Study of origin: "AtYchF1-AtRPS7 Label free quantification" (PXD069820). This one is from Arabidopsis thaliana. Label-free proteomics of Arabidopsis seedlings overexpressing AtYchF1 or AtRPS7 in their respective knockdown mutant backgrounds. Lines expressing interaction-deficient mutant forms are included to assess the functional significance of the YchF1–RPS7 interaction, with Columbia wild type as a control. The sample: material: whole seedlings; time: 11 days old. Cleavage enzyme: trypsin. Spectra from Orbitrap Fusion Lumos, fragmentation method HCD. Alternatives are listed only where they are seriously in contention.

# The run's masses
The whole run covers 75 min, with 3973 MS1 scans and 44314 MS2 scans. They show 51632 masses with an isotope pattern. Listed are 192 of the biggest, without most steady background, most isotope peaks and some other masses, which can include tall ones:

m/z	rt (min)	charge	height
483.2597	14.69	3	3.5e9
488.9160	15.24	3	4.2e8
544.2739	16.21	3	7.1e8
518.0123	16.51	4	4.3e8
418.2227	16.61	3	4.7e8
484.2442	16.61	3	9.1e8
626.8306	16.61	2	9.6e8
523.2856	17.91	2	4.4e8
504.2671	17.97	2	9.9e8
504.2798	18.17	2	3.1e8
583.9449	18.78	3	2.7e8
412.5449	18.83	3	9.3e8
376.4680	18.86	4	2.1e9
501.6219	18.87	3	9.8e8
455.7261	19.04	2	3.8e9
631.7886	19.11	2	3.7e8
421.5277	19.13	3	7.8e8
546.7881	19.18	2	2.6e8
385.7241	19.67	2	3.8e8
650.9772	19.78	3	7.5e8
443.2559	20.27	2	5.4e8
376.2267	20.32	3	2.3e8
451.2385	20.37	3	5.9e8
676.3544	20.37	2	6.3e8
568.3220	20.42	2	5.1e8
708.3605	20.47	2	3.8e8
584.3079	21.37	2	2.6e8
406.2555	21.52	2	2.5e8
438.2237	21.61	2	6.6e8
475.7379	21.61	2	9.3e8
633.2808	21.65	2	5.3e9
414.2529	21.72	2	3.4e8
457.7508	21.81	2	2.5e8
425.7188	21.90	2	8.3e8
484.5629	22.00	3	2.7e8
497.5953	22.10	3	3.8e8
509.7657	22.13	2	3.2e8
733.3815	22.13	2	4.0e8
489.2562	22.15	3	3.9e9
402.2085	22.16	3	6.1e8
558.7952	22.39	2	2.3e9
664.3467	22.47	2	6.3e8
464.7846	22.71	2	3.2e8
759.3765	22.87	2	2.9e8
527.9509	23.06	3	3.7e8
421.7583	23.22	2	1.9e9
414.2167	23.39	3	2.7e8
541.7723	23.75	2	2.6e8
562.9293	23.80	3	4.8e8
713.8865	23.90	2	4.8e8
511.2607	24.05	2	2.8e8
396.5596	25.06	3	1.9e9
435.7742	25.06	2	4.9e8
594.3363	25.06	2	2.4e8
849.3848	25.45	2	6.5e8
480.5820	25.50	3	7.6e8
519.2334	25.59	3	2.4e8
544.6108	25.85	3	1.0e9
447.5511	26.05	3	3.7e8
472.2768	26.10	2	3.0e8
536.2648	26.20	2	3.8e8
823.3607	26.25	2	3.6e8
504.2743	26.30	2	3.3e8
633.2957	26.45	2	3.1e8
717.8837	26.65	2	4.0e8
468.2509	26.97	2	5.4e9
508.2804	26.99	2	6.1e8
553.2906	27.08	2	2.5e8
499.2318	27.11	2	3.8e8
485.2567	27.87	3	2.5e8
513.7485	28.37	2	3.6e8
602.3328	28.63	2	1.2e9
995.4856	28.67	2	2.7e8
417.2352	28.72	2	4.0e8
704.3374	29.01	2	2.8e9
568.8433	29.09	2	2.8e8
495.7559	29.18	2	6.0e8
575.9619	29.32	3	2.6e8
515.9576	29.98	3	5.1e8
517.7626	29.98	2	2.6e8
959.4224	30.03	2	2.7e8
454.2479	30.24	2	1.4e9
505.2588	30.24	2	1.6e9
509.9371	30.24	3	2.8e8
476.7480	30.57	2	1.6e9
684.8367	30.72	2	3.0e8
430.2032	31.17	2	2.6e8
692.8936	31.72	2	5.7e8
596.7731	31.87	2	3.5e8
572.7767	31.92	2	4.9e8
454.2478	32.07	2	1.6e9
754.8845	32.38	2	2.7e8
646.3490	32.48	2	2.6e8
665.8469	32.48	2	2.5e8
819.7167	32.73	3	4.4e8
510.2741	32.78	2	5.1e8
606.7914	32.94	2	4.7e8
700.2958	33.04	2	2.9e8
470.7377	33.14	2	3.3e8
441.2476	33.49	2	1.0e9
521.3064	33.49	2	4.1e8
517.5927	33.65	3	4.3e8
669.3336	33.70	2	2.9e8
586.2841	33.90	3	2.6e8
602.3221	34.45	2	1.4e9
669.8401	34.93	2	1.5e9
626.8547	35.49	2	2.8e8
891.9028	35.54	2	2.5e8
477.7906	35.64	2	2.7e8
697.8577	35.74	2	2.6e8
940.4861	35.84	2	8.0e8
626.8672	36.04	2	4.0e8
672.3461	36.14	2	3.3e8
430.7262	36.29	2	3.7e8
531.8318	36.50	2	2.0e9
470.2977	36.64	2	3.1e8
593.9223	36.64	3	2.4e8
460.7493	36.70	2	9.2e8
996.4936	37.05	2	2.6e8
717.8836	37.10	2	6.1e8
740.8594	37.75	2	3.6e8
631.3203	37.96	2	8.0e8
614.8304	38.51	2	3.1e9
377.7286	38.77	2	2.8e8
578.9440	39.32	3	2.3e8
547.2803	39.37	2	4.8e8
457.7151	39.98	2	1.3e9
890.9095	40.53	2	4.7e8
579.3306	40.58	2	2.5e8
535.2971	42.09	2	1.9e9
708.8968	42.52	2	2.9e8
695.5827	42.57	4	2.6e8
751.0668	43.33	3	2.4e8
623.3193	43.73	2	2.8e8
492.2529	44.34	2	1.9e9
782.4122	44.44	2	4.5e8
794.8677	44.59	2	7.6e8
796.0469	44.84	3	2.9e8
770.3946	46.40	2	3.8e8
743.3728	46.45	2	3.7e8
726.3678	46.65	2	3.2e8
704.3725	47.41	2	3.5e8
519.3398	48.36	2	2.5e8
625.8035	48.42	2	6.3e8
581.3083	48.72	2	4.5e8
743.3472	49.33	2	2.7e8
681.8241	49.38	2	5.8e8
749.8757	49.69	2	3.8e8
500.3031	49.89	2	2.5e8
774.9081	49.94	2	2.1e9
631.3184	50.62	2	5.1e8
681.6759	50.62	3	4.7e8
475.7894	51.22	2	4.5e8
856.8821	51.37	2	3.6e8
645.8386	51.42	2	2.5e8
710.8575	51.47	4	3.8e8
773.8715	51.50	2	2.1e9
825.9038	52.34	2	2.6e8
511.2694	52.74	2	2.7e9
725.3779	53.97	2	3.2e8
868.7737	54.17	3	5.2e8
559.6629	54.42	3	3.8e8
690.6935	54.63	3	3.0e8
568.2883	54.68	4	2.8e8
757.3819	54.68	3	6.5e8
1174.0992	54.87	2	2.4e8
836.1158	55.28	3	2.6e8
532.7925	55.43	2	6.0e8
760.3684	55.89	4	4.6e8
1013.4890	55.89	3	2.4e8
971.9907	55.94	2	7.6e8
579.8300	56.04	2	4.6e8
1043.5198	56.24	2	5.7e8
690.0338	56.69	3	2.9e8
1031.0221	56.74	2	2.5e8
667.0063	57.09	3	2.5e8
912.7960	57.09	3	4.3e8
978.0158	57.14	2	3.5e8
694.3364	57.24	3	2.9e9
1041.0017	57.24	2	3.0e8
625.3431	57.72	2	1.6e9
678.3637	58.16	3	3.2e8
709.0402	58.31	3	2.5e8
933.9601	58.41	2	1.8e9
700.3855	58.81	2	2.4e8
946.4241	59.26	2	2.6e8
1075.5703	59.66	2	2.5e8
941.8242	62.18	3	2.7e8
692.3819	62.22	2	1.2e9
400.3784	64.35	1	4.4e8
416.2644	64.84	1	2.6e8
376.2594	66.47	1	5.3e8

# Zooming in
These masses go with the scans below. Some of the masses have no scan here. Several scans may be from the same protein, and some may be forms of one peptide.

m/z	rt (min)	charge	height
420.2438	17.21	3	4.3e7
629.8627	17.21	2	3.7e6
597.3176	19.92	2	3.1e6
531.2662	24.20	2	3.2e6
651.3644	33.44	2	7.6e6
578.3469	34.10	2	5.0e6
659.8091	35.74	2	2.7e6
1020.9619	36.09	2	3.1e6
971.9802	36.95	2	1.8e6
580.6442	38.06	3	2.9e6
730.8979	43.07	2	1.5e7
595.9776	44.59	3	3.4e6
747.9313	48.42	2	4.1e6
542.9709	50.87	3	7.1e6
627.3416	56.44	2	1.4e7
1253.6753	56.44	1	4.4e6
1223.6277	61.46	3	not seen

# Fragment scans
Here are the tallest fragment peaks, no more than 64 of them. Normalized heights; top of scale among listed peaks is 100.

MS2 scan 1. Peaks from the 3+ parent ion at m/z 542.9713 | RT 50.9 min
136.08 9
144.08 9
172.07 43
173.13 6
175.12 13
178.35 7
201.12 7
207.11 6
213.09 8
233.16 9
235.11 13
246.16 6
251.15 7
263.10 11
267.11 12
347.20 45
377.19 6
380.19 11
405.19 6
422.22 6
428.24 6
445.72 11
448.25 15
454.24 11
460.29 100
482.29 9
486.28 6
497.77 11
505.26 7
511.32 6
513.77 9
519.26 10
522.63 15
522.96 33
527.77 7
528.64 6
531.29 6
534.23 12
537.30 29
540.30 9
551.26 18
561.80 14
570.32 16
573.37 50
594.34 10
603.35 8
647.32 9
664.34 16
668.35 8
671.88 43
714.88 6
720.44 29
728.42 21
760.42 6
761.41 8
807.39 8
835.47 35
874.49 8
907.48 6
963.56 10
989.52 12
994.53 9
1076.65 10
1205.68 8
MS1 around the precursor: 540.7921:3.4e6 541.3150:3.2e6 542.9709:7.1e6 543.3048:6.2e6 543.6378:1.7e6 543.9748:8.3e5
Peaks accounted for:
144.08 → a1
172.07 → b1
175.12 → y1
235.11 → int. DF-CO
246.16 → y2
251.15 → int. IH
263.10 → int. DF
267.11 → int. HE
347.20 → y3
380.19 → int. IHE
405.19 → b3-NH3
422.22 → b3
445.72 → b7-NH3²⁺
448.25 → y11³⁺
454.24 → b7²⁺
460.29 → y4
482.29 → y8²⁺
519.26 → b8-NH3²⁺
527.77 → b8²⁺
534.23 → b4-NH3
537.30 → precursor-NH3³⁺
551.26 → b4
573.37 → y5
594.34 → y10-H2O²⁺
603.35 → y10²⁺
647.32 → b5-NH3
664.34 → b5
671.88 → y11²⁺
720.44 → y6
728.42 → y12²⁺
835.47 → y7
963.56 → y8
1076.65 → y9
1205.68 → y10
First choice: (+43.01)-QIHEIKDFLLTAR
Probability: 85%

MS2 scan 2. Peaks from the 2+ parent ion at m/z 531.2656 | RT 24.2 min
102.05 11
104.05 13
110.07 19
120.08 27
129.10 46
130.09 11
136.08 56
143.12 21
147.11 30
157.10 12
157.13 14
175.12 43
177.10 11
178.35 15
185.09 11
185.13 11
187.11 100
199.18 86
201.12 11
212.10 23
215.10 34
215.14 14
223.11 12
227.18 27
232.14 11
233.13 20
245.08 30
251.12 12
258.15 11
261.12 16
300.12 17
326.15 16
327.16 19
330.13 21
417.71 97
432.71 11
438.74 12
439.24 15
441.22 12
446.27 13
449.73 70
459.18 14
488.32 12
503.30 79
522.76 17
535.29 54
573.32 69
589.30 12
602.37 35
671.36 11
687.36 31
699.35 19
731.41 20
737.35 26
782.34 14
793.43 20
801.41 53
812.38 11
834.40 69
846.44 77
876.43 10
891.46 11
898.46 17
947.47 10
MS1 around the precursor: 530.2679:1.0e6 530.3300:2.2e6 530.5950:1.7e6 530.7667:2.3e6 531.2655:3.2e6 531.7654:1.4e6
Peaks accounted for:
104.05 → immonium M
136.08 → immonium Y
175.12 → y1
232.14 → y2
233.13 → a2
261.12 → b2
326.15 → int. PNN
441.22 → y8-NH3²⁺
449.73 → y8²⁺
522.76 → precursor-NH3²⁺
573.32 → y5
687.36 → y6
801.41 → y7
812.38 → b7-H2O
898.46 → y8
First choice: YPNNPMLGR
Probability: 99%

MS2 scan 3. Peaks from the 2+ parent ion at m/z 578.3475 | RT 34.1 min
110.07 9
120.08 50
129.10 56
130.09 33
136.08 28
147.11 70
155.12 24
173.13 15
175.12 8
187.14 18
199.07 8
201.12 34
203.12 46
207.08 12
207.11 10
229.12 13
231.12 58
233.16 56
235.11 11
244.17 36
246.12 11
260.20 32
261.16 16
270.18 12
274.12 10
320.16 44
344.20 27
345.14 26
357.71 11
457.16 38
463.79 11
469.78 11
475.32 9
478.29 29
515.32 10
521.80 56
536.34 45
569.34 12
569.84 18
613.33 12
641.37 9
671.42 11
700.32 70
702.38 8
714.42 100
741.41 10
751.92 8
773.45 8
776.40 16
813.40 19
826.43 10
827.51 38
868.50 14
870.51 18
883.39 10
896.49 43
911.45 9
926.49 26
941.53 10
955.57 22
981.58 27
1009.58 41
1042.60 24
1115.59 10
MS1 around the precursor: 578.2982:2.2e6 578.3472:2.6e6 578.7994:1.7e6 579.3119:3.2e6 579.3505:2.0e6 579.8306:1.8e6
Peaks accounted for:
129.10 → y1-H2O
130.09 → y1-NH3
147.11 → y1
173.13 → a2
201.12 → b2
260.20 → y2
469.78 → y9-NH3²⁺
478.29 → y9²⁺
515.32 → y5
521.80 → y10²⁺
569.34 → precursor-H2O²⁺
569.84 → precursor-NH3²⁺
641.37 → b6
671.42 → y6
827.51 → y8
868.50 → a9
896.49 → b9
955.57 → y9
981.58 → a10
1009.58 → b10
1042.60 → y10
First choice: LSQGVRPSALK
Probability: 99%

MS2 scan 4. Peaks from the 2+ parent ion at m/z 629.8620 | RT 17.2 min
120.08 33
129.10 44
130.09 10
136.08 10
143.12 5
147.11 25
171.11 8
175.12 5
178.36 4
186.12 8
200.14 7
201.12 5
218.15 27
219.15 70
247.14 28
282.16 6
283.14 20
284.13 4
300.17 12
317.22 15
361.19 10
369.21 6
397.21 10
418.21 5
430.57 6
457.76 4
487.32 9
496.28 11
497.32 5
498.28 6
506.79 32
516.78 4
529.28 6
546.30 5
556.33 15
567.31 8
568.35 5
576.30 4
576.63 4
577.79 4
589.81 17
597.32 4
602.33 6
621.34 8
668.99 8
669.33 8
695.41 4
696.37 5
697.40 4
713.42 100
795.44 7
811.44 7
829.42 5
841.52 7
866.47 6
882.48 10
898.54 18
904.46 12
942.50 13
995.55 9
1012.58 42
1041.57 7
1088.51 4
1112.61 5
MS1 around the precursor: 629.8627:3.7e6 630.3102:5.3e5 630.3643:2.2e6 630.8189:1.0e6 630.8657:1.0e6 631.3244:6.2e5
Peaks accounted for:
120.08 → immonium F
129.10 → y1-H2O
130.09 → y1-NH3
143.12 → int. GI-CO
147.11 → y1
171.11 → int. GI
186.12 → int. GK
200.14 → y2-H2O
201.12 → y2-NH3
218.15 → y2
219.15 → a2
247.14 → b2
284.13 → int. PEG
300.17 → int. NGK
317.22 → y3
361.19 → b3
397.21 → int. PEGI
418.21 → b4
487.32 → y5
496.28 → int. PEGIV
498.28 → y10-NH3²⁺
506.79 → y10²⁺
529.28 → b5-NH3
546.30 → b5
556.33 → y11²⁺
567.31 → int. PEGIVA
621.34 → precursor-NH3²⁺
695.41 → y7-H2O
713.42 → y7
829.42 → b8
841.52 → y8
898.54 → y9
942.50 → b9
995.55 → y10-NH3
1012.58 → y10
1041.57 → b10
1112.61 → b11
First choice: FVNGKPEGIVAK
Probability: 99%

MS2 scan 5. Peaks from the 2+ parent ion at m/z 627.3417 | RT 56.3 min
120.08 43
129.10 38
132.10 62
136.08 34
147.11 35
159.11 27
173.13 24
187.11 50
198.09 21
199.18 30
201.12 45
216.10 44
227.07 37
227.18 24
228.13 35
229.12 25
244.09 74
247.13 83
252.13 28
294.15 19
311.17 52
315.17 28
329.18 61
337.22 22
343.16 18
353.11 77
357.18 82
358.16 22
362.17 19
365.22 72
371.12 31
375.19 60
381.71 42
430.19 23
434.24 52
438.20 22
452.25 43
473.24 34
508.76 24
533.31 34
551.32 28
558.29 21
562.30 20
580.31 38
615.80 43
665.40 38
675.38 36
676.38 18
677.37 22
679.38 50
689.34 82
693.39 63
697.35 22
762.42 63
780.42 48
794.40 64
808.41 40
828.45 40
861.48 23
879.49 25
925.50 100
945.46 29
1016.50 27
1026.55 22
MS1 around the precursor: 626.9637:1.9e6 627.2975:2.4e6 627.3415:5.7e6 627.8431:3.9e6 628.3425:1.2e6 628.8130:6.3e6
Peaks accounted for:
132.10 → y1
198.09 → b2-H2O
216.10 → b2
229.12 → y2-H2O
247.13 → y2
252.13 → int. PPG
311.17 → b3-H2O
315.17 → int. SVQ
329.18 → b3
343.16 → int. VQD
357.18 → y3-H2O
358.16 → y3-NH3
365.22 → int. LPPG
375.19 → y3
430.19 → int. SVQD
452.25 → int. PPGLS
551.32 → int. PPGLSV
562.30 → b6-H2O
580.31 → b6
665.40 → a7
675.38 → b7-H2O
693.39 → b7
762.42 → b8-H2O
780.42 → b8
828.45 → y8
861.48 → b9-H2O
879.49 → b9
925.50 → y9
First choice: QSLPPGLSVQDL
Probability: 99%

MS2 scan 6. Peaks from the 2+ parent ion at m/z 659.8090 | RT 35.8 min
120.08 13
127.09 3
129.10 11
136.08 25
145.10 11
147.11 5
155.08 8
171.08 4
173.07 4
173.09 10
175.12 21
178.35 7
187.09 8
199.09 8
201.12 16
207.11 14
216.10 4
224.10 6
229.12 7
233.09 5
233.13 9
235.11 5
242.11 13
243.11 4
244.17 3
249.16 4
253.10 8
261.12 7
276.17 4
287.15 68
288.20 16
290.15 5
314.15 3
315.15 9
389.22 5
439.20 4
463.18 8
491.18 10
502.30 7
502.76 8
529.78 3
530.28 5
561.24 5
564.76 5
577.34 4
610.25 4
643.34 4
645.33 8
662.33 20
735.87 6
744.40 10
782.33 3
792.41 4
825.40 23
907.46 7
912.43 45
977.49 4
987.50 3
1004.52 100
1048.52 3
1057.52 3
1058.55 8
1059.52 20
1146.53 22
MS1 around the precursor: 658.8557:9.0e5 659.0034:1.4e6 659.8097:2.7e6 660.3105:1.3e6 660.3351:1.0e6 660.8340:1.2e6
Peaks accounted for:
120.08 → immonium F
136.08 → immonium Y
145.10 → a2
155.08 → b2-H2O
173.09 → b2
175.12 → y1
242.11 → b3-H2O
290.15 → y2
389.22 → y3
502.30 → y4
564.76 → y9-H2O²⁺
662.33 → y5
825.40 → y6
912.43 → y7
1146.53 → y9
First choice: ATSFSYC(+57.02)LVDR
Probability: 99%

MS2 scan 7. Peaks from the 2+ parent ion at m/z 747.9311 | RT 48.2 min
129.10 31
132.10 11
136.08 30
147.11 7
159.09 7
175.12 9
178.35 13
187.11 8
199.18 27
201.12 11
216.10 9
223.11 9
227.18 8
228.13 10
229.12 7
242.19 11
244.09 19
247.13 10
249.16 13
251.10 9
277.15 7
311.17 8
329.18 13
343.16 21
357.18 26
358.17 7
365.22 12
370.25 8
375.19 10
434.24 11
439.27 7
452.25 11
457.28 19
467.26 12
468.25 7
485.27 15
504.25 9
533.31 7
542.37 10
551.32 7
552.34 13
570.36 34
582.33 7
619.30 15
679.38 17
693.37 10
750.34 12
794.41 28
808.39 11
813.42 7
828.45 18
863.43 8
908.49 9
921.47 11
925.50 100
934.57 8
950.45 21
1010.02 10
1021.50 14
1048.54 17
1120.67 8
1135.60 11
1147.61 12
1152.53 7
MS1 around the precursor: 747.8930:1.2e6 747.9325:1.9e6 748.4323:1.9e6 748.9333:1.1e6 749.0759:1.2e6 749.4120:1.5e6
Relative to scan 5, this peptide measures about 241.18 Da heavier. Shared peaks include scan 5's y1, y2, y3, y8 and y9. Shifted by that mass: that scan's b2 to 457.28 (b4 here), b3 to 570.36 (b5 here), b7 to 934.57 (b9 here), b9 to 1120.67 (b11 here).
Peaks accounted for:
132.10 → y1
229.12 → y2-H2O
242.19 → b2
247.13 → y2
311.17 → int. QSL-H2O
329.18 → int. QSL
343.16 → int. VQD
357.18 → y3-H2O
365.22 → int. LPPG
370.25 → b3
375.19 → y3
439.27 → b4-H2O
452.25 → int. PPGLS
457.28 → b4
542.37 → a5
551.32 → int. PPGLSV
570.36 → b5
828.45 → y8
925.50 → y9
934.57 → b9
1120.67 → b11
First choice: LKQSLPPGLSVQDL
Probability: 99%

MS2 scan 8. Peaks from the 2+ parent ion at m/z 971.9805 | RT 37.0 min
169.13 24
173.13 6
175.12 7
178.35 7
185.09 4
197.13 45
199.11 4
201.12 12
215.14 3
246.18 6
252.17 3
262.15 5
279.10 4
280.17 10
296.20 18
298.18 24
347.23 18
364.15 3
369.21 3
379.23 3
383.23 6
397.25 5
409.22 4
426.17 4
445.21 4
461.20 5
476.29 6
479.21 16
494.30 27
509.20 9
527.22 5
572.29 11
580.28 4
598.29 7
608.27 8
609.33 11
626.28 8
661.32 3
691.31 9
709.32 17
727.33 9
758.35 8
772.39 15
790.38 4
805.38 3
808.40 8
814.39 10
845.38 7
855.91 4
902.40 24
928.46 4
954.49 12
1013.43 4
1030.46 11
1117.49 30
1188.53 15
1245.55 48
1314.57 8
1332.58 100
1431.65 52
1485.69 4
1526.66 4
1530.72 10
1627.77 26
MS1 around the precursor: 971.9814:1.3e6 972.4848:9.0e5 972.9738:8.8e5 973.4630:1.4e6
Peaks accounted for:
175.12 → y1
197.13 → b2-H2O
199.11 → int. TP
215.14 → b2
262.15 → y2
296.20 → int. PVV
298.18 → b3-H2O
383.23 → int. PVVS
397.25 → int. TPVV
409.22 → y3
494.30 → b5-H2O
527.22 → int. EYFS
572.29 → y4
758.35 → y6
805.38 → y16-H2O²⁺
814.39 → y16²⁺
845.38 → y7
855.91 → y17-H2O²⁺
902.40 → y8
1013.43 → y9-NH3
1030.46 → y9
1117.49 → y10
1188.53 → y11
1245.55 → y12
1314.57 → y13-H2O
1332.58 → y13
1431.65 → y14
1530.72 → y15
1627.77 → y16
First choice: LTTPVVSGASQGSGEYFSR
Probability: 99%

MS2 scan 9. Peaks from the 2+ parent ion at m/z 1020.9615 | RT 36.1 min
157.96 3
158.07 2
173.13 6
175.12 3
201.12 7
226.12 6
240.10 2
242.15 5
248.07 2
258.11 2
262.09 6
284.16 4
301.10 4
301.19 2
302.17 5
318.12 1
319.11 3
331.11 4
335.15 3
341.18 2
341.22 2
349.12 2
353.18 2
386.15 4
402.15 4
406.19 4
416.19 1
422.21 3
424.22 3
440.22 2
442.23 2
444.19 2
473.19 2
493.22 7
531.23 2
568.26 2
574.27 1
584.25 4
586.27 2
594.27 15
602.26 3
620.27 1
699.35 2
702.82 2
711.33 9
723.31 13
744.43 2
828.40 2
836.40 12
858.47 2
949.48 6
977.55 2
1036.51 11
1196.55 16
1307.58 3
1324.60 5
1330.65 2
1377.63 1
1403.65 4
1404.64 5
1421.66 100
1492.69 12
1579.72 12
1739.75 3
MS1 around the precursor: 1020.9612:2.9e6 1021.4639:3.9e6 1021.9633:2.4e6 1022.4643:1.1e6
Peaks accounted for:
173.13 → a2
175.12 → y1
201.12 → b2
226.12 → int. PQ
248.07 → int. C(+57.02)S
262.09 → int. TC(+57.02)
284.16 → b3-H2O
301.10 → int. C(+57.02)SA-H2O
302.17 → b3
318.12 → y2-NH3
319.11 → int. C(+57.02)SA
331.11 → int. TC(+57.02)S-H2O
335.15 → y2
349.12 → int. TC(+57.02)S
386.15 → int. PQC(+57.02)
406.19 → y3
444.19 → b4-H2O
473.19 → int. PQC(+57.02)S
493.22 → y4
531.23 → b5-H2O
586.27 → int. PQC(+57.02)SL
594.27 → y5
602.26 → b6-H2O
620.27 → b6
699.35 → int. PQC(+57.02)SLL
702.82 → y12-NH3²⁺
711.33 → y12²⁺
723.31 → y6
836.40 → y7
949.48 → y8
1036.51 → y9
1196.55 → y10
1307.58 → y11-NH3
1324.60 → y11
1403.65 → y12-H2O
1404.64 → y12-NH3
1421.66 → y12
1492.69 → y13
1579.72 → y14
1739.75 → y15
First choice: SLTC(+57.02)SAPQC(+57.02)SLLETSAC(+57.02)R
Probability: 99%

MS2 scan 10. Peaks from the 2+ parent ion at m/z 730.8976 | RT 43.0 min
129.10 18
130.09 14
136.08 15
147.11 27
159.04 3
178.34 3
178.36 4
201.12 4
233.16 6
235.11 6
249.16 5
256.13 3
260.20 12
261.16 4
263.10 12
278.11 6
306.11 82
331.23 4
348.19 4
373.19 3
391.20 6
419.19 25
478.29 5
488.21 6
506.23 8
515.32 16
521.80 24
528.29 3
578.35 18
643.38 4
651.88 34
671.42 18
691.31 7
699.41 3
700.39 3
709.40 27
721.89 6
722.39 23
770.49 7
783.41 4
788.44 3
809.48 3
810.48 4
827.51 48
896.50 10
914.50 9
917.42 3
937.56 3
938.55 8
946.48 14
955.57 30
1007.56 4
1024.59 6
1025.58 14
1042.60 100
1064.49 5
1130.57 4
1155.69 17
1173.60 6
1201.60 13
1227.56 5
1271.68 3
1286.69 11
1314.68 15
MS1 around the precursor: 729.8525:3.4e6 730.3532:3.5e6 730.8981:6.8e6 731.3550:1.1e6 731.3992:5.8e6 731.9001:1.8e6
Relative to scan 3, this peptide measures about 305.10 Da heavier. Shared peaks include scan 3's y2, y5, y6, y8, y9, y9²⁺, y10 and y10²⁺. Shifted by that mass: scan 3's b2 to 506.23 (b4 here), b6 to 946.48 (b8 here), b9 to 1201.60 (b11 here), b10 to 1314.68 (b12 here).
Peaks accounted for:
129.10 → y1-H2O
130.09 → y1-NH3
147.11 → y1
159.04 → b1
201.12 → int. LS
233.16 → int. FL-CO
256.13 → int. PSA
260.20 → y2
261.16 → int. FL
278.11 → a2
306.11 → b2
331.23 → y3
348.19 → int. FLS
391.20 → a3
419.19 → b3
478.29 → y9²⁺
488.21 → b4-H2O
506.23 → b4
515.32 → y5
521.80 → y10²⁺
578.35 → y11²⁺
651.88 → y12²⁺
671.42 → y6
691.31 → b6
721.89 → precursor-H2O²⁺
722.39 → precursor-NH3²⁺
770.49 → y7
810.48 → y8-NH3
827.51 → y8
937.56 → y9-H2O
938.55 → y9-NH3
946.48 → b8
955.57 → y9
1024.59 → y10-H2O
1025.58 → y10-NH3
1042.60 → y10
1130.57 → b10
1155.69 → y11
1173.60 → a11
1201.60 → b11
1286.69 → a12
1314.68 → b12
First choice: (+43.01)-DFLSQGVRPSALK
Probability: 90%

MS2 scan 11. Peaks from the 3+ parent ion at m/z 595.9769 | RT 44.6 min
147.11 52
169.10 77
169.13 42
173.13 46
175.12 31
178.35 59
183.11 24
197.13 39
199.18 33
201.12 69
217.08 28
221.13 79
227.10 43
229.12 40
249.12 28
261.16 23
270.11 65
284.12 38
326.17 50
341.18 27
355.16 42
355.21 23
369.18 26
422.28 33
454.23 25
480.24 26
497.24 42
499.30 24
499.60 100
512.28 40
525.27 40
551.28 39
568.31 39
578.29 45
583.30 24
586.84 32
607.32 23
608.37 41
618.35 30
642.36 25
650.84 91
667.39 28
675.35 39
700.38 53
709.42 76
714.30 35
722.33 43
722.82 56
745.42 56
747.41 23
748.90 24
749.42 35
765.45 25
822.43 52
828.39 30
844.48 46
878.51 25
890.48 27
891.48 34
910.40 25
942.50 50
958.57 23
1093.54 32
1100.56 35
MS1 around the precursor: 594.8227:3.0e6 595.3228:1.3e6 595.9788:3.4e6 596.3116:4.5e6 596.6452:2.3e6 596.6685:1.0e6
Peaks accounted for: no ion series assigned
First choice: no reliable match

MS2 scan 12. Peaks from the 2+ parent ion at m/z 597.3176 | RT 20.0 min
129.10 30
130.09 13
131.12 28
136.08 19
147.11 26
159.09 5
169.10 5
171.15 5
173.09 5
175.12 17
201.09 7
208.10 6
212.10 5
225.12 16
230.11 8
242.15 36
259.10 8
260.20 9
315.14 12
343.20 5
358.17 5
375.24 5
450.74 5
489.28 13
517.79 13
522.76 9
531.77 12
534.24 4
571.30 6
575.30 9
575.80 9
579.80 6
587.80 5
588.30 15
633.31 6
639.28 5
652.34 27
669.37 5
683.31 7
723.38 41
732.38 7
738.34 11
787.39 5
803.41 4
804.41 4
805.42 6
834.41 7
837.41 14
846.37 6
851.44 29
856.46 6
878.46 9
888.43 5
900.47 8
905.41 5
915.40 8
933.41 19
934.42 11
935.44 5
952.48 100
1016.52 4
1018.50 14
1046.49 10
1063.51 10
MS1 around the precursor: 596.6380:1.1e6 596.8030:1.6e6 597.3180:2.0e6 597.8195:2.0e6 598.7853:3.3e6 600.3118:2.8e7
Peaks accounted for:
136.08 → immonium Y
175.12 → y1
212.10 → int. QT-H2O
225.12 → b2-NH3
230.11 → int. QT
242.15 → b2
343.20 → b3
375.24 → y3
489.28 → y4
531.77 → y9-H2O²⁺
652.34 → y5
723.38 → y6
834.41 → y7-NH3
851.44 → y7
888.43 → b8-H2O
952.48 → y8
1063.51 → y9-NH3
First choice: LQTQAYNSLR
Probability: 99%

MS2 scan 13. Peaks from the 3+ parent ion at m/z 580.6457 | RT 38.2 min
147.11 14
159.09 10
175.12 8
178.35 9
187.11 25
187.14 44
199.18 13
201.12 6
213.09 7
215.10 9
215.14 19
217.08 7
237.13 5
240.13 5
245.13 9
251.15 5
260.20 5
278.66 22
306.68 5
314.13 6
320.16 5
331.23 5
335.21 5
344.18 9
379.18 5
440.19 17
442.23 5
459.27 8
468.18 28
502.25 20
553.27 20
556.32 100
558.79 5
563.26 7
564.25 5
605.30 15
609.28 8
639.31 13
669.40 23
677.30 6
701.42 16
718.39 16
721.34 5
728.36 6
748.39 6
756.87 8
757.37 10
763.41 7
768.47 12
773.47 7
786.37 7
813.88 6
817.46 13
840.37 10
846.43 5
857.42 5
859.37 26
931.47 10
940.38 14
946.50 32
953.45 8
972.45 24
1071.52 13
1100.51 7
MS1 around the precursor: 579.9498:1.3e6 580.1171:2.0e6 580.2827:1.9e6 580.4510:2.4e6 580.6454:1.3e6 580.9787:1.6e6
Peaks accounted for:
175.12 → y1
187.11 → a2
215.10 → b2
278.66 → y5²⁺
335.21 → y6²⁺
459.27 → y4
556.32 → y5
669.40 → y6
763.41 → y13²⁺
768.47 → y7
859.37 → b7
972.45 → b8
1071.52 → b9
First choice: DVEEEKEIVLPNGIR
Probability: 99%

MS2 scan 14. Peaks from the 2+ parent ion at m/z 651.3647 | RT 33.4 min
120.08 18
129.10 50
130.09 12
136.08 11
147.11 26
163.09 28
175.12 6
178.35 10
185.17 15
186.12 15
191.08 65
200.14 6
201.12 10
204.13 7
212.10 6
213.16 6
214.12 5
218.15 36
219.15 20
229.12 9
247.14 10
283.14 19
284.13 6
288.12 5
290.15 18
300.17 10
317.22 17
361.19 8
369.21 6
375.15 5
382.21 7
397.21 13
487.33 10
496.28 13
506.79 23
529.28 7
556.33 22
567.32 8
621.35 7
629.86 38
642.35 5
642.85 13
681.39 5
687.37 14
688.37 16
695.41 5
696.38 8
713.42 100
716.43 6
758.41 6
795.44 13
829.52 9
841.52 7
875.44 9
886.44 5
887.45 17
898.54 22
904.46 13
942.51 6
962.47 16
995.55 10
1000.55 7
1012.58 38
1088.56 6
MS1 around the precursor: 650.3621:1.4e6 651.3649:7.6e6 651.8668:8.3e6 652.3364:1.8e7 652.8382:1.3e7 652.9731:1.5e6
Compared with scan 4, the neutral mass is about 43.01 Da heavier. The peaks in common include that scan's y3, y5, y7, y8, y9, y10, y10²⁺ and y11²⁺. Moved by the same mass: that scan's b2 to 290.15.
Peaks accounted for:
120.08 → immonium F
129.10 → y1-H2O
130.09 → y1-NH3
147.11 → y1
163.09 → a1
185.17 → int. IV-CO
186.12 → int. GK
191.08 → b1
200.14 → y2-H2O
201.12 → y2-NH3
213.16 → int. IV
214.12 → int. VN
218.15 → y2
284.13 → int. PEG
290.15 → b2
300.17 → int. NGK
317.22 → y3
397.21 → int. PEGI
487.33 → y5
496.28 → int. PEGIV
506.79 → y10²⁺
556.33 → y11²⁺
567.32 → int. PEGIVA
642.35 → precursor-H2O²⁺
642.85 → precursor-NH3²⁺
695.41 → y7-H2O
713.42 → y7
841.52 → y8
898.54 → y9
995.55 → y10-NH3
1012.58 → y10
First choice: (+43.01)-FVNGKPEGIVAK
Probability: 90%

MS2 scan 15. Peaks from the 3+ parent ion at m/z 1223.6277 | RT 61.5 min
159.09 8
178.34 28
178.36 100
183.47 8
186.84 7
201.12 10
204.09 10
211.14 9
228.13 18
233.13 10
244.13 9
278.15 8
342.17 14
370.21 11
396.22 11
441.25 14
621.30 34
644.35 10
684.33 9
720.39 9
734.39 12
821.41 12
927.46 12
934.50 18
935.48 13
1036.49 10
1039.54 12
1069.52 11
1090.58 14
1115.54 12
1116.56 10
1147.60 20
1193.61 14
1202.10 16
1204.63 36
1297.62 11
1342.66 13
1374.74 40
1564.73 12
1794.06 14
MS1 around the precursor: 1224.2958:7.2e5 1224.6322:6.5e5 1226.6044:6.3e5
Peaks accounted for:
201.12 → int. LS
228.13 → b2
278.15 → y2
342.17 → b3
441.25 → b4
621.30 → y5
734.39 → y6
821.41 → y7
934.50 → y8
1036.49 → b10
1090.58 → y10
1147.60 → y11
1204.63 → y12
1374.74 → y14
1564.73 → b15
First choice: INNVALGC(+57.02)GHDNEGLFTGAAGLLGLGGGVLSITNQMK
Probability: 90%

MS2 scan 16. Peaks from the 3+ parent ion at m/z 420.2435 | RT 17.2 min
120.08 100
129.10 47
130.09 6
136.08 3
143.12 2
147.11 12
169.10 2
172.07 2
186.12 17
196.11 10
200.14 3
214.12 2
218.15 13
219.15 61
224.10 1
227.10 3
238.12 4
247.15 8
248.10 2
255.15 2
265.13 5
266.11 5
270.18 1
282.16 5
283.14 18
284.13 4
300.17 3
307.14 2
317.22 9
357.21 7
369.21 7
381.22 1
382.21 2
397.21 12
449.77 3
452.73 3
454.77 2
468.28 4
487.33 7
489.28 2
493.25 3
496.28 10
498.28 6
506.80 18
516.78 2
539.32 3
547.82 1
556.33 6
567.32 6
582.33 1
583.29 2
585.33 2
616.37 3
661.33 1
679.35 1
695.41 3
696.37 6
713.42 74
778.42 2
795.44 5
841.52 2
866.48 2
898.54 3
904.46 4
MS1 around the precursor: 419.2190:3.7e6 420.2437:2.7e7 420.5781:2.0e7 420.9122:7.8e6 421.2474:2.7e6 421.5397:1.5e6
Same neutral mass as scan 4, in a different charge state and at about the same time. The peaks in common include that scan's y2, y3, y5, y7, y8, y9, y10²⁺ and y11²⁺.
Peaks accounted for:
120.08 → immonium F
129.10 → y1-H2O
130.09 → y1-NH3
147.11 → y1
172.07 → int. NG
186.12 → int. GK
200.14 → y2-H2O
214.12 → int. VN
218.15 → y2
219.15 → a2
227.10 → int. PE
247.15 → b2
266.11 → int. PEG-H2O
270.18 → int. GIV
284.13 → int. PEG
300.17 → int. NGK
317.22 → y3
357.21 → y7²⁺
397.21 → int. PEGI
449.77 → y9²⁺
487.33 → y5
496.28 → int. PEGIV
498.28 → y10-NH3²⁺
506.80 → y10²⁺
547.82 → y11-NH3²⁺
556.33 → y11²⁺
567.32 → int. PEGIVA
616.37 → y6
695.41 → y7-H2O
713.42 → y7
841.52 → y8
898.54 → y9
First choice: FVNGKPEGIVAK
Probability: 99%

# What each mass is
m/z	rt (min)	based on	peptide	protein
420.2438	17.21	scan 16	FVNGKPEGIVAK	PSB28
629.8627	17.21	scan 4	FVNGKPEGIVAK	PSB28
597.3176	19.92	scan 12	LQTQAYNSLR	ASPG1
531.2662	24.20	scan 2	YPNNPMLGR	LACS4
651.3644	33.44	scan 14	(+43.01)-FVNGKPEGIVAK	PSB28
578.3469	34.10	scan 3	LSQGVRPSALK	BGLU23
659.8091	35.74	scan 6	ATSFSYC(+57.02)LVDR	ASPG1
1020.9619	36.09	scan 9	SLTC(+57.02)SAPQC(+57.02)SLLETSAC(+57.02)R	ASPG1
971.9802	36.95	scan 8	LTTPVVSGASQGSGEYFSR	ASPG1
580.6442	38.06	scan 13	DVEEEKEIVLPNGIR	FKBP17-2
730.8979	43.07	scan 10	(+43.01)-DFLSQGVRPSALK	BGLU23
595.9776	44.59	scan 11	unknown	-
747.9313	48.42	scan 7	LKQSLPPGLSVQDL	RPL38A
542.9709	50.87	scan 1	(+43.01)-QIHEIKDFLLTAR	RPL38A
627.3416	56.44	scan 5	QSLPPGLSVQDL	RPL38A
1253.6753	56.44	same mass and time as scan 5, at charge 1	QSLPPGLSVQDL	RPL38A
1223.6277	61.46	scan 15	INNVALGC(+57.02)GHDNEGLFTGAAGLLGLGGGVLSITNQMK	ASPG1

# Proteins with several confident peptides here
- Scans 1, 5 and 7: 3 peptides of Large ribosomal subunit protein eL38z/eL38y (RPL38A, O22860). These scans cover residues 4-16 and 56-69 of its 69 residues.
- Scans 3 and 10: 2 peptides of Beta-glucosidase 23 (BGLU23, Q9SR37). These scans cover residues 508-520 of its 524 residues.
- Scans 6, 8, 9, 12 and 15: 5 peptides of Protein ASPARTIC PROTEASE IN GUARD CELL 1 (ASPG1, Q9LS40). These scans cover residues 147-165, 214-231, 264-311 and 387-396 of its 500 residues.